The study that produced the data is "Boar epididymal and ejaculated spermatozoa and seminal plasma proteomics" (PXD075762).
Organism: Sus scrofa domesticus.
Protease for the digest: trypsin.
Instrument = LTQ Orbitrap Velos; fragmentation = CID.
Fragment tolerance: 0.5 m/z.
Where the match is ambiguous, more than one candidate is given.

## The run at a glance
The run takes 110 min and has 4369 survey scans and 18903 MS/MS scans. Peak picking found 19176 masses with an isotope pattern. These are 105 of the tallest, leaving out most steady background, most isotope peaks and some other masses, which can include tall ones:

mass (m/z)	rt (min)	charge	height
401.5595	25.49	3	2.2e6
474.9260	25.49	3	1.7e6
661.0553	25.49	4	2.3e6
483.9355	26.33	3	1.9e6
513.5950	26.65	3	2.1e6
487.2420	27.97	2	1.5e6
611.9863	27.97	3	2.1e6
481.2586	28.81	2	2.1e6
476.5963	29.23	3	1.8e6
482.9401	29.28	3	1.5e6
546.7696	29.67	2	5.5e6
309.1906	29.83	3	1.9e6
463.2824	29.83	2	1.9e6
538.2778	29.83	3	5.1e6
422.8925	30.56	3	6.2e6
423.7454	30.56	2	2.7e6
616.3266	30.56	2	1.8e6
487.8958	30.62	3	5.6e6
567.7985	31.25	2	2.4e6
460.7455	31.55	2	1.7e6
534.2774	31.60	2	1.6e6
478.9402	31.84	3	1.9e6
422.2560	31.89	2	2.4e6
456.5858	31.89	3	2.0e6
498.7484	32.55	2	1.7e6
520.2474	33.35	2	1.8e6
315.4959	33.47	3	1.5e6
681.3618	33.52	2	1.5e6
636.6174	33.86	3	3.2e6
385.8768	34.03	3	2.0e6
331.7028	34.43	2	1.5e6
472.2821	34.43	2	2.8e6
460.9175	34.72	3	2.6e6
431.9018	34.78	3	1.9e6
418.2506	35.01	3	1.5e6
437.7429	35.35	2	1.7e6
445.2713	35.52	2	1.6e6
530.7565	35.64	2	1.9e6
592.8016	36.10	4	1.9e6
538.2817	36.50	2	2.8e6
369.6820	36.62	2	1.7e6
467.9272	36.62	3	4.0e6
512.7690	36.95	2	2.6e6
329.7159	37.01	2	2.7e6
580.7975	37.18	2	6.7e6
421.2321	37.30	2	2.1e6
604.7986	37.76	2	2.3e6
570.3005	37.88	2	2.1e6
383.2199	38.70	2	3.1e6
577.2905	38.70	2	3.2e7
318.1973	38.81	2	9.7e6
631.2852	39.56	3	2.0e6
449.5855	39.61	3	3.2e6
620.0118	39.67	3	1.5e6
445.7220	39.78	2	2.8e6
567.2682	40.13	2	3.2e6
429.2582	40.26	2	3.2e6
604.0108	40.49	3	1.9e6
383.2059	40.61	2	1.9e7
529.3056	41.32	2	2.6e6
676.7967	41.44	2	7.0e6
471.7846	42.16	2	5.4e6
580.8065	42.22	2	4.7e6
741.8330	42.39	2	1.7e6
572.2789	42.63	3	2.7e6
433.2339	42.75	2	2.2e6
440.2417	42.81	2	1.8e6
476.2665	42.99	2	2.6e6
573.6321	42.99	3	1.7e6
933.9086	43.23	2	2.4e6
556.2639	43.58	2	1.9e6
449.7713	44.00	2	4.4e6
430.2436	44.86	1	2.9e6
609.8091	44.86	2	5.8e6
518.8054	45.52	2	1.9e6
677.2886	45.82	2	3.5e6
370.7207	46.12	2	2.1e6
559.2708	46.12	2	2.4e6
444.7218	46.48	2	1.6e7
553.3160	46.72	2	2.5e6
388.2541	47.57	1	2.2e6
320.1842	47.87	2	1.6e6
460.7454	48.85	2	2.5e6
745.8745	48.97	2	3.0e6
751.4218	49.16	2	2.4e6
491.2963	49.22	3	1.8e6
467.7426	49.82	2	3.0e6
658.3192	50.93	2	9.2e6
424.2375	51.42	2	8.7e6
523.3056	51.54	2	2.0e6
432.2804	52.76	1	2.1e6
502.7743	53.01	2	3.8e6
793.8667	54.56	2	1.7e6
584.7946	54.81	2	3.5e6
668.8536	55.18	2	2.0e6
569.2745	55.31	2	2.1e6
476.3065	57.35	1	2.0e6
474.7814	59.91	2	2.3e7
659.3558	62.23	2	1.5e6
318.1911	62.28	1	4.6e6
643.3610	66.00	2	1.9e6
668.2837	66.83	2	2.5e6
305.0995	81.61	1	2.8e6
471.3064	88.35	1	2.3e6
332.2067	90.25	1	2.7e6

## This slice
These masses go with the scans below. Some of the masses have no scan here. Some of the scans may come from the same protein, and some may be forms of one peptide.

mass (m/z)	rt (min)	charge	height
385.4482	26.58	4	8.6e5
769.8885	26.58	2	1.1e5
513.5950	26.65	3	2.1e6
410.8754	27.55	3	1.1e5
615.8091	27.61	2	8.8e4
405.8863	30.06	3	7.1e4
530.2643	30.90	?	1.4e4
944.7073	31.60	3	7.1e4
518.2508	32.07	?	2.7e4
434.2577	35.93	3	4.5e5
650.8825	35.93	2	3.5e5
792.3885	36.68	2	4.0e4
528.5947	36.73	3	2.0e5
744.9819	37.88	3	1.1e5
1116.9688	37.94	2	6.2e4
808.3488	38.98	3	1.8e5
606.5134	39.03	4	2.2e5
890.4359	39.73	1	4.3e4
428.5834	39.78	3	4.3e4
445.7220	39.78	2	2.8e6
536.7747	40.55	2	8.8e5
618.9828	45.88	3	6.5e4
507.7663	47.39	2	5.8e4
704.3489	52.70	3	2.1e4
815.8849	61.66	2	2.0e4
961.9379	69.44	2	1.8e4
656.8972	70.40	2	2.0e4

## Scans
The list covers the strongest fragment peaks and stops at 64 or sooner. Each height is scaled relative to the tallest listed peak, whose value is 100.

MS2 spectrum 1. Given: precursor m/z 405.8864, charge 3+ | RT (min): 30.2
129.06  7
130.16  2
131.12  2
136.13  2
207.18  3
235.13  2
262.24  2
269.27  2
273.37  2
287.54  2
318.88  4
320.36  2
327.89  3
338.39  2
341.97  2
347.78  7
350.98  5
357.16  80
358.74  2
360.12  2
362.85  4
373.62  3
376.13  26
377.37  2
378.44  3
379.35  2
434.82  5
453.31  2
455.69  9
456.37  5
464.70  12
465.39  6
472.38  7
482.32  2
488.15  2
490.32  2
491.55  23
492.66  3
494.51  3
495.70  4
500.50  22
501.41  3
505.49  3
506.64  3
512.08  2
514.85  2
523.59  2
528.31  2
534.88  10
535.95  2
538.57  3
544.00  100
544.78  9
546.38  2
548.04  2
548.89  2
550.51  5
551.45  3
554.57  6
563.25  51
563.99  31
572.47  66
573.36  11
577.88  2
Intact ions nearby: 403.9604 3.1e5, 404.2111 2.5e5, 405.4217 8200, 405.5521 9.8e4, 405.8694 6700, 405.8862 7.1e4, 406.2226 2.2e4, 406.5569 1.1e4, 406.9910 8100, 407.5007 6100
Ions assigned: 464.70 = y(7)++, 500.50 = y(8)++, 544.00 = y(9)++, 572.47 = y(10)++, 455.69 = y(7)-H2O++, 491.55 = y(8)-H2O++, 534.88 = b(10)++ or y(9)-H2O++, 136.13 = immonium Y
Leading candidate: AGSAEYIKTFK isolated at M+1
Confidence: firm

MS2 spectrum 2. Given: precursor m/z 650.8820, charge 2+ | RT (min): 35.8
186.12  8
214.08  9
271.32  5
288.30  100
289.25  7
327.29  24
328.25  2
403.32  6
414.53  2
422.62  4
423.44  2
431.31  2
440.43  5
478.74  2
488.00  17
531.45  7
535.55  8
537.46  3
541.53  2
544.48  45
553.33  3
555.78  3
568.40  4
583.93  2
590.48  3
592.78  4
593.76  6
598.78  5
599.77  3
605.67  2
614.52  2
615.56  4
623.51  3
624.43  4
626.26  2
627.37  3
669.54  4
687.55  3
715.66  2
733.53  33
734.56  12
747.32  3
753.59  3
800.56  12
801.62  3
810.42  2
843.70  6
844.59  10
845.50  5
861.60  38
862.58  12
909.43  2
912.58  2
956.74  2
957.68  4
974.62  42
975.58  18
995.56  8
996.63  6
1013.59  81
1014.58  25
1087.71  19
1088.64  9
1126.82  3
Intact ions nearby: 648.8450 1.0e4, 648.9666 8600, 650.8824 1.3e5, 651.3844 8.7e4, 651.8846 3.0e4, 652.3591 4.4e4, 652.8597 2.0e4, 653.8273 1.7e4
Ions assigned: 288.30 = y(2), 403.32 = y(3), 531.45 = y(4), 733.53 = y(6), 861.60 = y(7), 431.31 = y(7)++, 974.62 = y(8), 488.00 = y(8)++, 1087.71 = y(9), 544.48 = y(9)++, 214.08 = b(2), 327.29 = b(3), 440.43 = b(4), 568.40 = b(5), 669.54 = b(6), 1013.59 = b(9), 1126.82 = b(10), 271.32 = y(2)-NH3, 614.52 = y(5)-H2O, 844.59 = y(7)-NH3, 956.74 = y(8)-H2O, 957.68 = y(8)-NH3, 753.59 = b(7)-NH3, 995.56 = b(9)-H2O, 186.12 = a(2), 734.56 = y(6) isotope, 845.50 = y(7)-NH3 isotope, 862.58 = y(7) isotope, 975.58 = y(8) isotope, 1014.58 = b(9) isotope, 1088.64 = y(9) isotope
Leading candidate: NVILQTTKDLR
Confidence: firm

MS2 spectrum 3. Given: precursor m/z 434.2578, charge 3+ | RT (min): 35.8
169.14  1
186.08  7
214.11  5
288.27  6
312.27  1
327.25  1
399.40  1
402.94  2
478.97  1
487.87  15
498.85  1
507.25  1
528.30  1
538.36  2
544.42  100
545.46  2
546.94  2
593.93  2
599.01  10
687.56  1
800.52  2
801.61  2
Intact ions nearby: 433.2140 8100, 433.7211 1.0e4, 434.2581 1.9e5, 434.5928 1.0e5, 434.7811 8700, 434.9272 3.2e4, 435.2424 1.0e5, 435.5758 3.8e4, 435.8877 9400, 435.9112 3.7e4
The same neutral mass as scan 2, at another charge and at about the same time. The peaks in common include scan 2's b(2), b(3), y(2), y(8)++ and y(9)++.
Ions assigned: 288.27 = y(2), 487.87 = y(8)++, 544.42 = y(9)++, 593.93 = y(10)++, 214.11 = b(2), 327.25 = b(3), 186.08 = a(2)
Leading candidate: NVILQTTKDLR
Confidence: firm

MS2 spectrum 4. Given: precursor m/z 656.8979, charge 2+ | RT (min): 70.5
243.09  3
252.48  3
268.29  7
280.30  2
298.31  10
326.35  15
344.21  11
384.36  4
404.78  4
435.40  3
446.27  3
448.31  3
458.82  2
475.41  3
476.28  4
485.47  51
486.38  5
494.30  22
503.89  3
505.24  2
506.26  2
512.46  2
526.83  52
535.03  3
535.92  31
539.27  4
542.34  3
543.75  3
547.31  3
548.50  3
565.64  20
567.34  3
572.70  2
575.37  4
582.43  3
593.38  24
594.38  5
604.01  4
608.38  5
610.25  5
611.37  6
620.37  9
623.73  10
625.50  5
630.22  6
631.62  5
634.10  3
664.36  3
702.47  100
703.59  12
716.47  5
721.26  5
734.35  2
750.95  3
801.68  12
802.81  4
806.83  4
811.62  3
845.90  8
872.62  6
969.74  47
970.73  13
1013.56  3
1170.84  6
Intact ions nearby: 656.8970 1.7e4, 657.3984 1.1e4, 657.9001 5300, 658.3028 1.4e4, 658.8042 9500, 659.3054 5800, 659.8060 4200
Ions assigned: 506.26 = y(4), 702.47 = y(6), 801.68 = y(7), 872.62 = y(8), 969.74 = y(9), 485.47 = y(9)++, 535.92 = y(10)++, 243.09 = b(2), 344.21 = b(3), 512.46 = b(5), 611.37 = b(6), 526.83 = y(10)-H2O++, 326.35 = b(3)-H2O, 494.30 = b(5)-H2O, 593.38 = b(6)-H2O, 594.38 = b(6)-H2O isotope, 703.59 = y(6) isotope, 802.81 = y(7) isotope, 970.73 = y(9) isotope
Leading candidate: ELTPAVPVVFIK
Confidence: firm

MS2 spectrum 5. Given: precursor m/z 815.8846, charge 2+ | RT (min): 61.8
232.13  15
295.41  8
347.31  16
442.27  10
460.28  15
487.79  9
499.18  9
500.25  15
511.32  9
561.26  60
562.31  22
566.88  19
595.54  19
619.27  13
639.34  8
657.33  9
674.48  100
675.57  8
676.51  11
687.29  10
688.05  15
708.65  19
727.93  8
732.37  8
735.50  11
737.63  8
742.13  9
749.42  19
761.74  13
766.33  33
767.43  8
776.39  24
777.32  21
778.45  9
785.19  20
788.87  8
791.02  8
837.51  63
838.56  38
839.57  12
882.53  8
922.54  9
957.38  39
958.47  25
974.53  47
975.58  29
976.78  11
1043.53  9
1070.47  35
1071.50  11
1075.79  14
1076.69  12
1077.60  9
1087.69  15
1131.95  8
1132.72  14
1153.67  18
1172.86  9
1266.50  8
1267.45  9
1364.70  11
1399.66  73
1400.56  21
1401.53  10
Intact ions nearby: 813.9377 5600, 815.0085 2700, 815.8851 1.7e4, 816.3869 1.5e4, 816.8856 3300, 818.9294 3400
Ions assigned: 232.13 = y(2), 347.31 = y(3), 460.28 = y(4), 561.26 = y(5), 674.48 = y(6), 837.51 = y(7), 974.53 = y(8), 487.79 = y(8)++, 1132.72 = y(10), 566.88 = y(10)++, 595.54 = y(11)++, 688.05 = y(13)++, 499.18 = b(5), 657.33 = b(7), 957.38 = b(9), 1070.47 = b(10), 1399.66 = b(13), 639.34 = b(7)-H2O, 776.39 = b(8)-H2O, 766.33 = a(8), 442.27 = b(4) or y(4)-H2O, 562.31 = y(5) isotope, 675.57 = y(6) isotope, 838.56 = y(7) isotope, 958.47 = b(9) isotope, 975.58 = y(8) isotope, 1071.50 = b(10) isotope, 1400.56 = b(13) isotope
Leading candidate: C[Pyro-carbamidomethyl]LANGGTHYITLDGR
Confidence: fair

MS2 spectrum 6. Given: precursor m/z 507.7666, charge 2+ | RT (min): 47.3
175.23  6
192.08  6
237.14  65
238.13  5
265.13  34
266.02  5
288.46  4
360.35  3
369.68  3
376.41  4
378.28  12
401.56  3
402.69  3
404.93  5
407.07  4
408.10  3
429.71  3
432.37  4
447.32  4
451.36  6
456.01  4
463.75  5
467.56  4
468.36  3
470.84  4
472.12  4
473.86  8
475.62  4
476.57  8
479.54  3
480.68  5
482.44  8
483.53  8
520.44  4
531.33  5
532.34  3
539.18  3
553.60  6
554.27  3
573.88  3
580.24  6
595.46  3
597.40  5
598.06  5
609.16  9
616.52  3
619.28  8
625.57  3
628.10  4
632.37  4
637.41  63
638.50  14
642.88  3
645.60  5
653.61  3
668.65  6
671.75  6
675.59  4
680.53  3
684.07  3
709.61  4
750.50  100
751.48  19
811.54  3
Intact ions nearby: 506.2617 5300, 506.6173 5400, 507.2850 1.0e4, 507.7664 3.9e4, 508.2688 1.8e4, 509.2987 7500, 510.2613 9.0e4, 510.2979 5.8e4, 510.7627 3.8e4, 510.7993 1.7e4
Ions assigned: 175.23 = y(1), 451.36 = y(3), 637.41 = y(5), 750.50 = y(6), 265.13 = b(2), 378.28 = b(3), 360.35 = b(3)-H2O, 237.14 = a(2), 638.50 = y(5) isotope, 751.48 = y(6) isotope
Leading candidate: TYLGEYIR
Confidence: firm

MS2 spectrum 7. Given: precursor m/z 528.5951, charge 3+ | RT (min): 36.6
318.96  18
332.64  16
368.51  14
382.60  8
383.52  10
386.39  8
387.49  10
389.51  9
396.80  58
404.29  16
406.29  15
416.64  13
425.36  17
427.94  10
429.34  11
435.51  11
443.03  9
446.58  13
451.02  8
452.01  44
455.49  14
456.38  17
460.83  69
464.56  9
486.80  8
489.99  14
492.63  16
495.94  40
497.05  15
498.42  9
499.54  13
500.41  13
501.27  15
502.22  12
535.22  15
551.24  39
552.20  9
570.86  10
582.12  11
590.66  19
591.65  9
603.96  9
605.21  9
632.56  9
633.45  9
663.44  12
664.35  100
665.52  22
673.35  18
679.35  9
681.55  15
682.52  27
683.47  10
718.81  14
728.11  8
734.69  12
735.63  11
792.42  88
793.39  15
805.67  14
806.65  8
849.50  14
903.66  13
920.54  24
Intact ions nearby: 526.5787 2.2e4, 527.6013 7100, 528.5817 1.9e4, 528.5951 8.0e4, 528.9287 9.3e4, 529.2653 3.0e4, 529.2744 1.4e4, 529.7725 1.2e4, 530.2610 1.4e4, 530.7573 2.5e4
Ions assigned: 406.29 = y(4), 535.22 = y(5), 664.35 = y(6), 368.51 = y(7)++, 404.29 = b(3), 551.24 = b(4), 849.50 = b(7), 425.36 = b(7)++, 633.45 = b(11)++, 396.80 = y(8)++ or b(6)++, 452.01 = b(8)-H2O++ or y(9)-H2O++, 460.83 = y(9)++ or b(8)++, 792.42 = y(8) or b(6), 920.54 = b(8) or y(9), 552.20 = b(4) isotope, 665.52 = y(6) isotope
Leading candidate: KFQFIQGAEESGDK
Confidence: firm

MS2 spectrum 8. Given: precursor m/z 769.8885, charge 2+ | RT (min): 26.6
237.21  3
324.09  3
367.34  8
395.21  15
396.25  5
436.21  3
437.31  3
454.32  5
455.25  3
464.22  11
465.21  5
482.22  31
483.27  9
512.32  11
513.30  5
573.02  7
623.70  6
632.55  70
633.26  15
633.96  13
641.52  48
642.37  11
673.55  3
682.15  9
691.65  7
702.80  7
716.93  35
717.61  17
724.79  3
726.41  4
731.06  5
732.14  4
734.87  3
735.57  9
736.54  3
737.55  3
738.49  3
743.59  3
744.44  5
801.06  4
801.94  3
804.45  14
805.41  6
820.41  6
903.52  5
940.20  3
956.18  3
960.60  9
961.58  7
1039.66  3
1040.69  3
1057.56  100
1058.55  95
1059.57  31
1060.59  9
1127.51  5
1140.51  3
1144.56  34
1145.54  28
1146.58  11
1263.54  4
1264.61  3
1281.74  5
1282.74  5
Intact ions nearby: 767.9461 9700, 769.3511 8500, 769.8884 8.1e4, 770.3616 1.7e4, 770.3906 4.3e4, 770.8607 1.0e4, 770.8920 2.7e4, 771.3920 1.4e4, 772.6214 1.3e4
Ions assigned: 512.32 = y(4), 804.45 = y(6), 903.52 = y(7), 960.60 = y(8), 1057.56 = y(9), 1144.56 = y(10), 1281.74 = y(11), 726.41 = y(13)++, 395.21 = b(4), 482.22 = b(5), 735.57 = b(8), 1140.51 = b(11), 1127.51 = y(10)-NH3, 632.55 = y(11)-H2O++, 717.61 = y(13)-H2O++, 464.22 = b(5)-H2O, 367.34 = a(4), 454.32 = a(5), 641.52 = y(11)++ or y(5), 396.25 = b(4) isotope, 483.27 = b(5) isotope, 513.30 = y(4) isotope, 736.54 = b(8) isotope, 805.41 = y(6) isotope, 961.58 = y(8) isotope, 1145.54 = y(10) isotope, 1282.74 = y(11) isotope
Leading candidate: SAVHSPGVYELSHR
Confidence: firm

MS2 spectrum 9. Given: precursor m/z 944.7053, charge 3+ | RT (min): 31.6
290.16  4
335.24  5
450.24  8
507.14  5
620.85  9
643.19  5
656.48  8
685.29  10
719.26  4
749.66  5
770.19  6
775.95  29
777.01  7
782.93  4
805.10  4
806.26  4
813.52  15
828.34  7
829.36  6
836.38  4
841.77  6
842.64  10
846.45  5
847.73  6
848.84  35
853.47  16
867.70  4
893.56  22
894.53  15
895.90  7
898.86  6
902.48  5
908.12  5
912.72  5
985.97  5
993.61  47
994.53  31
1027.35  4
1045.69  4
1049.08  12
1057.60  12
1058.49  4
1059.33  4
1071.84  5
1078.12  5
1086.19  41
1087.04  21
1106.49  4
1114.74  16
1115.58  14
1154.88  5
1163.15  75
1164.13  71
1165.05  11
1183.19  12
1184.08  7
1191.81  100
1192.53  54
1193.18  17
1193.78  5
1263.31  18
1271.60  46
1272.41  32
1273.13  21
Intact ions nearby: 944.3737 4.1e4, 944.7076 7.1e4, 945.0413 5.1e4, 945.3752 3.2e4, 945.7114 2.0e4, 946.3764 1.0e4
Ions assigned: 335.24 = y(2), 853.47 = y(6), 620.85 = y(9)++, 656.48 = y(10)++, 685.29 = y(11)++, 749.66 = y(12)++, 813.52 = y(13)++, 893.56 = y(14)++, 993.61 = y(16)++, 1057.60 = y(17)++, 1086.19 = y(18)++, 1114.74 = y(19)++, 1163.15 = y(20)++, 775.95 = y(20)+++, 1191.81 = y(21)++, 1271.60 = y(22)++, 290.16 = b(2), 450.24 = b(3), 507.14 = b(4), 846.45 = b(8), 836.38 = y(6)-NH3, 643.19 = b(6)-H2O, 828.34 = b(8)-H2O
Leading candidate: C[Carbamidomethyl]EC[Carbamidomethyl]GPGGQVTC[Carbamidomethyl]QEGAAC[Carbamidomethyl]RPYEEC[Carbamidomethyl]R isolated at M+1
Confidence: good

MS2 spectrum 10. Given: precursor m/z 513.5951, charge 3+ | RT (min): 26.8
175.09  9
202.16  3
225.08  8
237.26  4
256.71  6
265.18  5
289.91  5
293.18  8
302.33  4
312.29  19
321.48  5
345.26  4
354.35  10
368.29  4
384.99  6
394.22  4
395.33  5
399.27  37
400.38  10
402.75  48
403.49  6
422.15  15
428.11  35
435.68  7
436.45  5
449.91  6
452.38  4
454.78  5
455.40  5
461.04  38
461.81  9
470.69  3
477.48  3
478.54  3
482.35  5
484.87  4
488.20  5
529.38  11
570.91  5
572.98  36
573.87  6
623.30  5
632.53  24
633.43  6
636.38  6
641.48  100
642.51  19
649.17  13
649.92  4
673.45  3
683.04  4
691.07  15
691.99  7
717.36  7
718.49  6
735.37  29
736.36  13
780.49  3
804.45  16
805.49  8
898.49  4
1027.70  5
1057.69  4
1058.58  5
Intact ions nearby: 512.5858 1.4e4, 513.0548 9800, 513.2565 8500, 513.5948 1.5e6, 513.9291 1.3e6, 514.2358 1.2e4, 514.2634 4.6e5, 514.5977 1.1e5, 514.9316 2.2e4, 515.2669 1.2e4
The same neutral mass as scan 8, in a different charge state and at about the same time. The peaks in common include scan 8's b(4), b(5), b(8), y(6) and y(9).
Ions assigned: 175.09 = y(1), 312.29 = y(2), 399.27 = y(3), 804.45 = y(6), 402.75 = y(6)++, 452.38 = y(7)++, 1057.69 = y(9), 529.38 = y(9)++, 572.98 = y(10)++, 428.11 = y(11)+++, 691.07 = y(12)++, 461.04 = y(12)+++, 395.33 = b(4), 482.35 = b(5), 636.38 = b(7), 735.37 = b(8), 368.29 = b(8)++, 898.49 = b(9), 1027.70 = b(10), 570.91 = b(11)++, 632.53 = y(11)-H2O++, 422.15 = y(11)-H2O+++, 641.48 = y(5) or y(11)++, 400.38 = y(3) isotope, 736.36 = b(8) isotope, 805.49 = y(6) isotope
Leading candidate: SAVHSPGVYELSHR
Confidence: firm

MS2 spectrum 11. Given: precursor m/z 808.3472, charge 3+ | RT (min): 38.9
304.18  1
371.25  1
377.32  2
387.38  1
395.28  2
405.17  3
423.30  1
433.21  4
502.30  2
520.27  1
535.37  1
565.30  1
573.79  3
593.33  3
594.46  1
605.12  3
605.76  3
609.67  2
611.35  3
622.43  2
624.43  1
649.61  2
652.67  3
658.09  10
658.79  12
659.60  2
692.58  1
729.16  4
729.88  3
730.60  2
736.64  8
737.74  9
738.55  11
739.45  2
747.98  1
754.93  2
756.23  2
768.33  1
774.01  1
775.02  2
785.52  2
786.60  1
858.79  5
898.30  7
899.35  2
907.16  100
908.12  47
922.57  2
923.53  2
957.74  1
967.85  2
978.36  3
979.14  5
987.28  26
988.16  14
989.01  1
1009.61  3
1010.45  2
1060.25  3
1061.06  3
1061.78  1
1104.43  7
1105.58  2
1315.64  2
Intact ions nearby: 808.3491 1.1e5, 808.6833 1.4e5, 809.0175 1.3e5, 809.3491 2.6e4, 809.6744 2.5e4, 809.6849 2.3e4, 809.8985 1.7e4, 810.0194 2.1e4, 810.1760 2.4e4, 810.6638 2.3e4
Ions assigned: 622.43 = y(5), 1009.61 = y(8), 573.79 = y(9)++, 658.09 = y(11)++, 737.74 = y(12)++, 907.16 = y(15)++, 987.28 = y(16)++, 658.79 = y(16)+++, 736.64 = y(18)+++, 611.35 = b(5), 593.33 = b(5)-H2O, 594.46 = b(5)-H2O isotope
Leading candidate: TDSFC[Carbamidomethyl]PLQC[Carbamidomethyl]PAHSHYSVC[Carbamidomethyl]TR
Confidence: firm

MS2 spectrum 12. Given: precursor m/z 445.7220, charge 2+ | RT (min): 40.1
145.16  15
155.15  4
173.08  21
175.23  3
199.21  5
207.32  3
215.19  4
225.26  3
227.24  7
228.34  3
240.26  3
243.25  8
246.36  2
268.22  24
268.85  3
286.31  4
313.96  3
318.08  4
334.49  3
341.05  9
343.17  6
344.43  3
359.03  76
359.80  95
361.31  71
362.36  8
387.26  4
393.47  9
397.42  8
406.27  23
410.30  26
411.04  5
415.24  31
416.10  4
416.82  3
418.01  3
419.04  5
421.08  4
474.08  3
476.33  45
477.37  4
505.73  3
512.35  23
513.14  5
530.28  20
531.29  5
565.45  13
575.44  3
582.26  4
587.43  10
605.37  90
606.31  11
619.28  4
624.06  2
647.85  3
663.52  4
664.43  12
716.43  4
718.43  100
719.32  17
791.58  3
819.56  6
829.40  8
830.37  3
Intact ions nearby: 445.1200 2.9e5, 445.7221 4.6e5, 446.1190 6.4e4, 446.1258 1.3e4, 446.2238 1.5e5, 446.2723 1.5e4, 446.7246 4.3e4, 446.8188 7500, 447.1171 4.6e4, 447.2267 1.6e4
Ions assigned: 175.23 = y(1), 361.31 = y(2), 476.33 = y(3), 605.37 = y(4), 718.43 = y(5), 359.80 = y(5)++, 819.56 = y(6), 410.30 = y(6)++, 173.08 = b(2), 286.31 = b(3), 415.24 = b(4), 530.28 = b(5), 716.43 = b(6), 155.15 = b(2)-H2O, 268.22 = b(3)-H2O, 512.35 = b(5)-H2O, 145.16 = a(2), 387.26 = a(4), 362.36 = y(2) isotope, 416.10 = b(4) isotope, 477.37 = y(3) isotope, 531.29 = b(5) isotope, 606.31 = y(4) isotope, 719.32 = y(5) isotope
Leading candidate: ATLEDWR
Confidence: firm

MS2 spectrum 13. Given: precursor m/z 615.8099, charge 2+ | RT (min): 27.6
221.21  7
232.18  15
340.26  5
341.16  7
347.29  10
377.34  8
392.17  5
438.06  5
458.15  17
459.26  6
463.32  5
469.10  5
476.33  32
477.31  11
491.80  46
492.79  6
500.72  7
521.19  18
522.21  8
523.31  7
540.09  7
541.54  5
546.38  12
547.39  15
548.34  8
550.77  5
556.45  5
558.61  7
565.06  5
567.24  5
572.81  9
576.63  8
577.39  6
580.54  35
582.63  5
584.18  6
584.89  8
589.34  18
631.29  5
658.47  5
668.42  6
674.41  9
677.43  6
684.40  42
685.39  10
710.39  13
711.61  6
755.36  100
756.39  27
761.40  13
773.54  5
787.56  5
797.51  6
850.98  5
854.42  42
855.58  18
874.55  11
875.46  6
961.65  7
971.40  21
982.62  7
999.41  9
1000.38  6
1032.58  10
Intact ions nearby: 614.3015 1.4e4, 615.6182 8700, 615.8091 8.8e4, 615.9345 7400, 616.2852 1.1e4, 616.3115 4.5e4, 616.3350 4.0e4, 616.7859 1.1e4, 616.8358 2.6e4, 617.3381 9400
Ions assigned: 232.18 = y(2), 347.29 = y(3), 521.19 = y(5), 684.40 = y(6), 755.36 = y(7), 854.42 = y(8), 491.80 = y(9)++, 377.34 = b(3), 476.33 = b(4), 547.39 = b(5), 710.39 = b(6), 797.51 = b(7), 999.41 = b(9), 221.21 = a(2), 477.31 = b(4) isotope, 522.21 = y(5) isotope, 685.39 = y(6) isotope, 756.39 = y(7) isotope, 855.58 = y(8) isotope, 1000.38 = b(9) isotope
Leading candidate: TFKVAYSSDGR
Confidence: firm

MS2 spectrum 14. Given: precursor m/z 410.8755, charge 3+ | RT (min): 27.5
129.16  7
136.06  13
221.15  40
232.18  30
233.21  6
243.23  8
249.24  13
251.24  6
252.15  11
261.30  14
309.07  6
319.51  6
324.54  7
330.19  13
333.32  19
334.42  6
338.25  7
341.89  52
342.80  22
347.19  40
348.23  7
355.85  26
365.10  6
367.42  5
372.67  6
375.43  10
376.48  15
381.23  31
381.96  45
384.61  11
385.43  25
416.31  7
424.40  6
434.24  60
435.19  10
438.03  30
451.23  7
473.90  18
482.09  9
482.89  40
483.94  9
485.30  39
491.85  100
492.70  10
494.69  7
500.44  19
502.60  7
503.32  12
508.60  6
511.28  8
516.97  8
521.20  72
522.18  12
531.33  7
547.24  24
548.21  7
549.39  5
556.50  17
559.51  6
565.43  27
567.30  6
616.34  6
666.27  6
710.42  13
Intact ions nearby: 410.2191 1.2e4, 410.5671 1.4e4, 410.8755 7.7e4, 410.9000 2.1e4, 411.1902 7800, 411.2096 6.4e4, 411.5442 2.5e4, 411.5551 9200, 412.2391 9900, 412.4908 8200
Same neutral mass as scan 13, in a different charge state and at about the same time. Shared peaks include that scan's b(5), b(6), y(2), y(3), y(5) and y(9)++.
Ions assigned: 232.18 = y(2), 347.19 = y(3), 434.24 = y(4), 521.20 = y(5), 261.30 = y(5)++, 491.85 = y(9)++, 565.43 = y(10)++, 249.24 = b(2), 547.24 = b(5), 710.42 = b(6), 355.85 = b(6)++, 500.44 = b(9)++, 330.19 = y(3)-NH3, 416.31 = y(4)-H2O, 252.15 = y(5)-H2O++, 666.27 = y(6)-H2O, 556.50 = y(10)-H2O++, 221.15 = a(2), 136.06 = immonium Y, 435.19 = y(4) isotope, 522.18 = y(5) isotope, 548.21 = b(5) isotope
Leading candidate: TFKVAYSSDGR
Confidence: firm

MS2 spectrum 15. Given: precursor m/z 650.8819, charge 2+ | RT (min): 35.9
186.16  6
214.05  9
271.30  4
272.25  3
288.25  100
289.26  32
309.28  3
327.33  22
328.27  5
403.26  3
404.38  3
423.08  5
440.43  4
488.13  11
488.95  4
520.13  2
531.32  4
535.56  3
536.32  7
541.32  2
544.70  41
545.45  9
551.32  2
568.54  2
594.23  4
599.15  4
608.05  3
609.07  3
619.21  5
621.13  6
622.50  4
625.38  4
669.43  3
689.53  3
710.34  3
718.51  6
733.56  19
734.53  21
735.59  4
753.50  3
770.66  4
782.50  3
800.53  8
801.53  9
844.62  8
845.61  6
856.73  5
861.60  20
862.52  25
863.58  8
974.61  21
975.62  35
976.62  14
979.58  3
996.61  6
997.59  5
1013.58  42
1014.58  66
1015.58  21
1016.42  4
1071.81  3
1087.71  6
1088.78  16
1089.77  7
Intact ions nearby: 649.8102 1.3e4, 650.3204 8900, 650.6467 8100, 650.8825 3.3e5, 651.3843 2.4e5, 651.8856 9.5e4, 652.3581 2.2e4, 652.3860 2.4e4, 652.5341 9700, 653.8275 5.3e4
The same precursor as scan 2 and at about the same time. Shared peaks include scan 2's y(3), y(4), y(6), y(7), y(8), y(8)++, y(9) and y(9)++.
Ions assigned: 288.25 = y(2), 403.26 = y(3), 531.32 = y(4), 733.56 = y(6), 861.60 = y(7), 974.61 = y(8), 488.13 = y(8)++, 1087.71 = y(9), 544.70 = y(9)++, 214.05 = b(2), 327.33 = b(3), 440.43 = b(4), 568.54 = b(5), 669.43 = b(6), 770.66 = b(7), 1013.58 = b(9), 271.30 = y(2)-NH3, 844.62 = y(7)-NH3, 309.28 = b(3)-H2O, 551.32 = b(5)-NH3, 753.50 = b(7)-NH3, 996.61 = b(9)-NH3, 186.16 = a(2), 845.61 = y(7)-NH3 isotope, 997.59 = b(9)-NH3 isotope
Leading candidate: NVILQTTKDLR
Confidence: firm

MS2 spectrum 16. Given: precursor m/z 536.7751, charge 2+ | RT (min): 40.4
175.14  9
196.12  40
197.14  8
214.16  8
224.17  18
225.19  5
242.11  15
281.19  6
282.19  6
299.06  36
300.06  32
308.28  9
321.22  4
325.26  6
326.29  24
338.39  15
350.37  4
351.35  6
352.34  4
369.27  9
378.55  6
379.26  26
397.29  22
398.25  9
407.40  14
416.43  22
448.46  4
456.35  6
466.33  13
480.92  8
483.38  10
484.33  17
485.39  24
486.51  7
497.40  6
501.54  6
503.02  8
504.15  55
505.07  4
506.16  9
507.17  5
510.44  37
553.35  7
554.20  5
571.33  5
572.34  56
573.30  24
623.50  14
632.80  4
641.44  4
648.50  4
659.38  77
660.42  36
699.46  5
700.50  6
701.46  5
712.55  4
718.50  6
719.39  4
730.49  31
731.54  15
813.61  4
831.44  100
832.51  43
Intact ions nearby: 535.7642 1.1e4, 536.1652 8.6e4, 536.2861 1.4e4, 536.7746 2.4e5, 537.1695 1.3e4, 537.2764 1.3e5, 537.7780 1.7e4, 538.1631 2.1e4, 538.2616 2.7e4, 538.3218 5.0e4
Ions assigned: 175.14 = y(1), 338.39 = y(2), 485.39 = y(3), 572.34 = y(4), 659.38 = y(5), 730.49 = y(6), 831.44 = y(7), 416.43 = y(7)++, 242.11 = b(2), 641.44 = y(5)-H2O, 712.55 = y(6)-H2O, 224.17 = b(2)-H2O, 325.26 = b(3)-H2O, 326.29 = b(3)-NH3, 397.29 = b(4)-NH3, 483.38 = b(5)-H2O, 484.33 = b(5)-NH3, 571.33 = b(6)-NH3, 718.50 = b(7)-NH3, 214.16 = a(2), 486.51 = y(3) isotope, 573.30 = y(4) isotope, 660.42 = y(5) isotope, 731.54 = y(6) isotope, 832.51 = y(7) isotope
Leading candidate: QITASSFYR
Confidence: firm

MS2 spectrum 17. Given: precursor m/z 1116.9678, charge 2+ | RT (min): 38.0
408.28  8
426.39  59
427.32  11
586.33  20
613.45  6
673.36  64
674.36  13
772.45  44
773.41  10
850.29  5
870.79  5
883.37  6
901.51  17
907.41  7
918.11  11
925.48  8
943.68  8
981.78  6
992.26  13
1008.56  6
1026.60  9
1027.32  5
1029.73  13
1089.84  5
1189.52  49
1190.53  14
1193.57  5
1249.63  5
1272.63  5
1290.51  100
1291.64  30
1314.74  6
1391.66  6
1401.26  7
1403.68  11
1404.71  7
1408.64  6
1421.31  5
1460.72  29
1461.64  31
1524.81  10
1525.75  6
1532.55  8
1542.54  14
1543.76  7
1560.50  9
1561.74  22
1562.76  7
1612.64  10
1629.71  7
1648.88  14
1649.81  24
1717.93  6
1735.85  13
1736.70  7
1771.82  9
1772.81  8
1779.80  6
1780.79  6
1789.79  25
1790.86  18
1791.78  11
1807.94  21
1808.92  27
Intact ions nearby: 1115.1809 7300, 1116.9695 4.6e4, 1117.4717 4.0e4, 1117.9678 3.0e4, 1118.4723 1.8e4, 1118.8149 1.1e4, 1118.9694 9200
Ions assigned: 426.39 = y(4), 586.33 = y(5), 673.36 = y(6), 772.45 = y(7), 901.51 = y(8), 1029.73 = y(9), 1189.52 = y(10), 1290.51 = y(11), 1403.68 = y(12), 1460.72 = y(13), 1561.74 = y(14), 1648.88 = y(15), 1735.85 = y(16), 992.26 = y(18)++, 1461.64 = b(13), 408.28 = y(4)-H2O, 1272.63 = y(11)-H2O, 1717.93 = y(16)-H2O, 925.48 = b(9)-H2O, 1629.71 = b(15)-H2O, 1789.79 = b(16)-H2O, 1779.80 = a(16), 1026.60 = y(19)-H2O++ or b(10)-H2O, 427.32 = y(4) isotope, 674.36 = y(6) isotope, 1190.53 = y(10) isotope, 1291.64 = y(11) isotope, 1404.71 = y(12) isotope, 1562.76 = y(14) isotope, 1736.70 = y(16) isotope, 1790.86 = b(16)-H2O isotope
Leading candidate: YSC[Carbamidomethyl]SSSTGLTC[Carbamidomethyl]QEVSC[Carbamidomethyl]PPGR
Confidence: firm

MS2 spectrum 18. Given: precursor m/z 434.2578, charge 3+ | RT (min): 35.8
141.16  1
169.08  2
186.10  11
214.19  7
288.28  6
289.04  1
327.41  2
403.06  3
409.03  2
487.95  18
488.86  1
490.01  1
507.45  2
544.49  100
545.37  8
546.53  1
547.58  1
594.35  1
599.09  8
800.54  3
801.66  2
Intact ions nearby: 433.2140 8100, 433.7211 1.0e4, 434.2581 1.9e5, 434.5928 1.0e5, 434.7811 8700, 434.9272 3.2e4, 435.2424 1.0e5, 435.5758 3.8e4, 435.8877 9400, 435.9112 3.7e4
The same precursor as scan 3 and at about the same time. Recurring here: scan 3's b(2), y(2), y(8)++ and y(9)++.
Ions assigned: 288.28 = y(2), 403.06 = y(3), 487.95 = y(8)++, 544.49 = y(9)++, 214.19 = b(2), 186.10 = a(2)
Leading candidate: NVILQTTKDLR
Confidence: firm

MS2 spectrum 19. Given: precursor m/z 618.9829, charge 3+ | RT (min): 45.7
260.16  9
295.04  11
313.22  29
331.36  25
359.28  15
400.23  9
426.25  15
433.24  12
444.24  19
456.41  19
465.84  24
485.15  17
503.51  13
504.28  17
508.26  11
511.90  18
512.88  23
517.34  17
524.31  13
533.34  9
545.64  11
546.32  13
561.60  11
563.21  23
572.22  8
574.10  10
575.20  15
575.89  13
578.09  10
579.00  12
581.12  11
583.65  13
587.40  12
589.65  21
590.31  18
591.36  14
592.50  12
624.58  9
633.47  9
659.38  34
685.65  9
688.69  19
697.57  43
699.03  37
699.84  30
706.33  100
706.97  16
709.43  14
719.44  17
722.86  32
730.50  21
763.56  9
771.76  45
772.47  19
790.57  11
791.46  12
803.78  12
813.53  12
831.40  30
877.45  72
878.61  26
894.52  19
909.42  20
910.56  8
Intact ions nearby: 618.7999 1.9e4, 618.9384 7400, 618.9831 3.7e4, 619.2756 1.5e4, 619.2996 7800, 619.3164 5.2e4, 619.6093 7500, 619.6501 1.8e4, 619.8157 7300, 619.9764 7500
Relative to scan 16, the neutral mass is about 782.39 Da heavier. Recurring here: scan 16's y(3), y(4), y(5), y(6) and y(7).
Ions assigned: 485.15 = y(3), 572.22 = y(4), 659.38 = y(5), 730.50 = y(6), 831.40 = y(7), 706.33 = y(12)++, 444.24 = b(4), 456.41 = b(8)++, 512.88 = b(9)++, 313.22 = b(3)-H2O, 426.25 = b(4)-H2O, 524.31 = b(5)-NH3, 813.53 = y(14)++ or y(7)-H2O
Leading candidate: DNTIPNKQITASSFYR
Confidence: firm

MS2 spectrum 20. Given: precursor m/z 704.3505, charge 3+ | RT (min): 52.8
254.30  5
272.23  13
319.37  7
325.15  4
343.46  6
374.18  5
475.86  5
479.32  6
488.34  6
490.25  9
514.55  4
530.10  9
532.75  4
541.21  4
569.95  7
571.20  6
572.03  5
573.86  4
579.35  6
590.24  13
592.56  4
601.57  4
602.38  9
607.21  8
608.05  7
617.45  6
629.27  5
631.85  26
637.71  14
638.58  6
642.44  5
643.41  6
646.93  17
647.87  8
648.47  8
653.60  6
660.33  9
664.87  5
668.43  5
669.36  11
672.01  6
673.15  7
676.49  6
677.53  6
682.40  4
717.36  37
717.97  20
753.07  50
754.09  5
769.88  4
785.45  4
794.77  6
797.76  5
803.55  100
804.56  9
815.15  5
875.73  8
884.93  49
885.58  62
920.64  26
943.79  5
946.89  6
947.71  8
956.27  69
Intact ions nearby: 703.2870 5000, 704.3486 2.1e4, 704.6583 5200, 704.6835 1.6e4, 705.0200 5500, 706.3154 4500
Ions assigned: 490.25 = y(3), 717.36 = y(5), 753.07 = y(14)++, 803.55 = y(15)++, 884.93 = y(16)++, 920.64 = y(17)++, 956.27 = y(18)++, 637.71 = y(18)+++, 272.23 = b(3), 607.21 = b(6), 325.15 = b(4)-H2O, 660.33 = b(7)-H2O, 875.73 = y(7) or y(16)-H2O++
Leading candidate: SLAAYTAAC[Carbamidomethyl]QAAGSAVKPW[Dioxidation]R
Confidence: speculative

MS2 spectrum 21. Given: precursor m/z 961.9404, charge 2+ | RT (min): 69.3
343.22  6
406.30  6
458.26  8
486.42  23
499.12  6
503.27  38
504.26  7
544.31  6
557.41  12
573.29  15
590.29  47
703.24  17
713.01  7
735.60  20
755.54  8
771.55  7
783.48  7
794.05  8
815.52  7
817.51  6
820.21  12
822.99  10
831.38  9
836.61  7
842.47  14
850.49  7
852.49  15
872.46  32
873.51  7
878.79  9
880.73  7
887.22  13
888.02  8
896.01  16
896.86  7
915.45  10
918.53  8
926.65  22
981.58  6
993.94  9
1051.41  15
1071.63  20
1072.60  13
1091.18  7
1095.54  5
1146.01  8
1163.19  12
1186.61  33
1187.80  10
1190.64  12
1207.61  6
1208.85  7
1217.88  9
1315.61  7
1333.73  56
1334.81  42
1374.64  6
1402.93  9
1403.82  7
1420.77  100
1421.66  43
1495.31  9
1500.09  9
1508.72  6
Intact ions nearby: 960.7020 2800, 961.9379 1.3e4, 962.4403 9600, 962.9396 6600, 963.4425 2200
Ions assigned: 406.30 = y(3), 503.27 = y(4), 590.29 = y(5), 852.49 = y(7), 1051.41 = y(9), 1207.61 = y(10), 1508.72 = y(12), 872.46 = b(7), 1071.63 = b(9), 1186.61 = b(10), 1333.73 = b(11), 1420.77 = b(12), 896.01 = b(15)++, 573.29 = y(5)-NH3, 1190.64 = y(10)-NH3, 1315.61 = b(11)-H2O, 915.45 = a(8), 926.65 = y(15)++ or b(8)-NH3, 504.26 = y(4) isotope, 873.51 = b(7) isotope, 1072.60 = b(9) isotope, 1187.80 = b(10) isotope, 1334.81 = b(11) isotope, 1421.66 = b(12) isotope
Leading candidate: ATLEDWRAQDFSPC[Carbamidomethyl]LN
Confidence: firm

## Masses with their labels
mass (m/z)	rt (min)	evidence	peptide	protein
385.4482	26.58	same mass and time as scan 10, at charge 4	SAVHSPGVYELSHR	FCGBP
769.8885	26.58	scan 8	SAVHSPGVYELSHR	FCGBP
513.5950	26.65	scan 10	SAVHSPGVYELSHR	FCGBP
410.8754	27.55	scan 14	TFKVAYSSDGR	a variant or close relative of MFGE8
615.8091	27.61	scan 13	TFKVAYSSDGR	a variant or close relative of MFGE8
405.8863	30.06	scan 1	AGSAEYIKTFK isolated at M+1	a variant or close relative of MFGE8
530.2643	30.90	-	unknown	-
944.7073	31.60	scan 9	C[Carbamidomethyl]EC[Carbamidomethyl]GPGGQVTC[Carbamidomethyl]QEGAAC[Carbamidomethyl]RPYEEC[Carbamidomethyl]R isolated at M+1	FCGBP
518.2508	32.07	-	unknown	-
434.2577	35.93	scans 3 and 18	NVILQTTKDLR	FCGBP
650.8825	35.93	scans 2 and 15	NVILQTTKDLR	FCGBP
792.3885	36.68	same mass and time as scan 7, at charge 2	KFQFIQGAEESGDK	MFGE8
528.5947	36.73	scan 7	KFQFIQGAEESGDK	MFGE8
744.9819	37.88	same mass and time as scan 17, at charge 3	YSC[Carbamidomethyl]SSSTGLTC[Carbamidomethyl]QEVSC[Carbamidomethyl]PPGR	FCGBP
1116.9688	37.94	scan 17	YSC[Carbamidomethyl]SSSTGLTC[Carbamidomethyl]QEVSC[Carbamidomethyl]PPGR	FCGBP
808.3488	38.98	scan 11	TDSFC[Carbamidomethyl]PLQC[Carbamidomethyl]PAHSHYSVC[Carbamidomethyl]TR	FCGBP
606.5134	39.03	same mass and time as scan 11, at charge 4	TDSFC[Carbamidomethyl]PLQC[Carbamidomethyl]PAHSHYSVC[Carbamidomethyl]TR	FCGBP
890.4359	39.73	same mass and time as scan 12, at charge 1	ATLEDWR	FCGBP
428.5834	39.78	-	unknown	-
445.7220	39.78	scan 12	ATLEDWR	FCGBP
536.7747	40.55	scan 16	QITASSFYR	MFGE8
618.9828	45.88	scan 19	DNTIPNKQITASSFYR	MFGE8
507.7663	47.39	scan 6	TYLGEYIR	DNAH17
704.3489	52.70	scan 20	SLAAYTAAC[Carbamidomethyl]QAAGSAVKPW[Dioxidation]R (only a guess)	FCGBP, if the peptide is right
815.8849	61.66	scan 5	C[Pyro-carbamidomethyl]LANGGTHYITLDGR (uncertain)	FCGBP, if the peptide is right
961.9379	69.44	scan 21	ATLEDWRAQDFSPC[Carbamidomethyl]LN	FCGBP
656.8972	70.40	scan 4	ELTPAVPVVFIK	DNAH17

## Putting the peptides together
- Scans 1, 7, 13, 14, 16 and 19: 5 peptides of Lactadherin (MFGE8, P79385) or of its close relatives.
- Scans 2, 3, 8, 9, 10, 11, 12, 15, 17, 18 and 21: 7 peptides of Fc gamma binding protein (FCGBP, A0A8D1ZJ65). These scans cover residues 1971-1994, 2105-2115, 2267-2286, 2352-2371, 2405-2418 and 2544-2559 of its 2559 residues. Scans 5 and 20 may belong here too.
- Scans 4 and 6: 2 peptides of Dynein axonemal heavy chain 17 (DNAH17, A0A8D0VEH4). These scans cover residues 4103-4110 and 4396-4407 of its 4460 residues.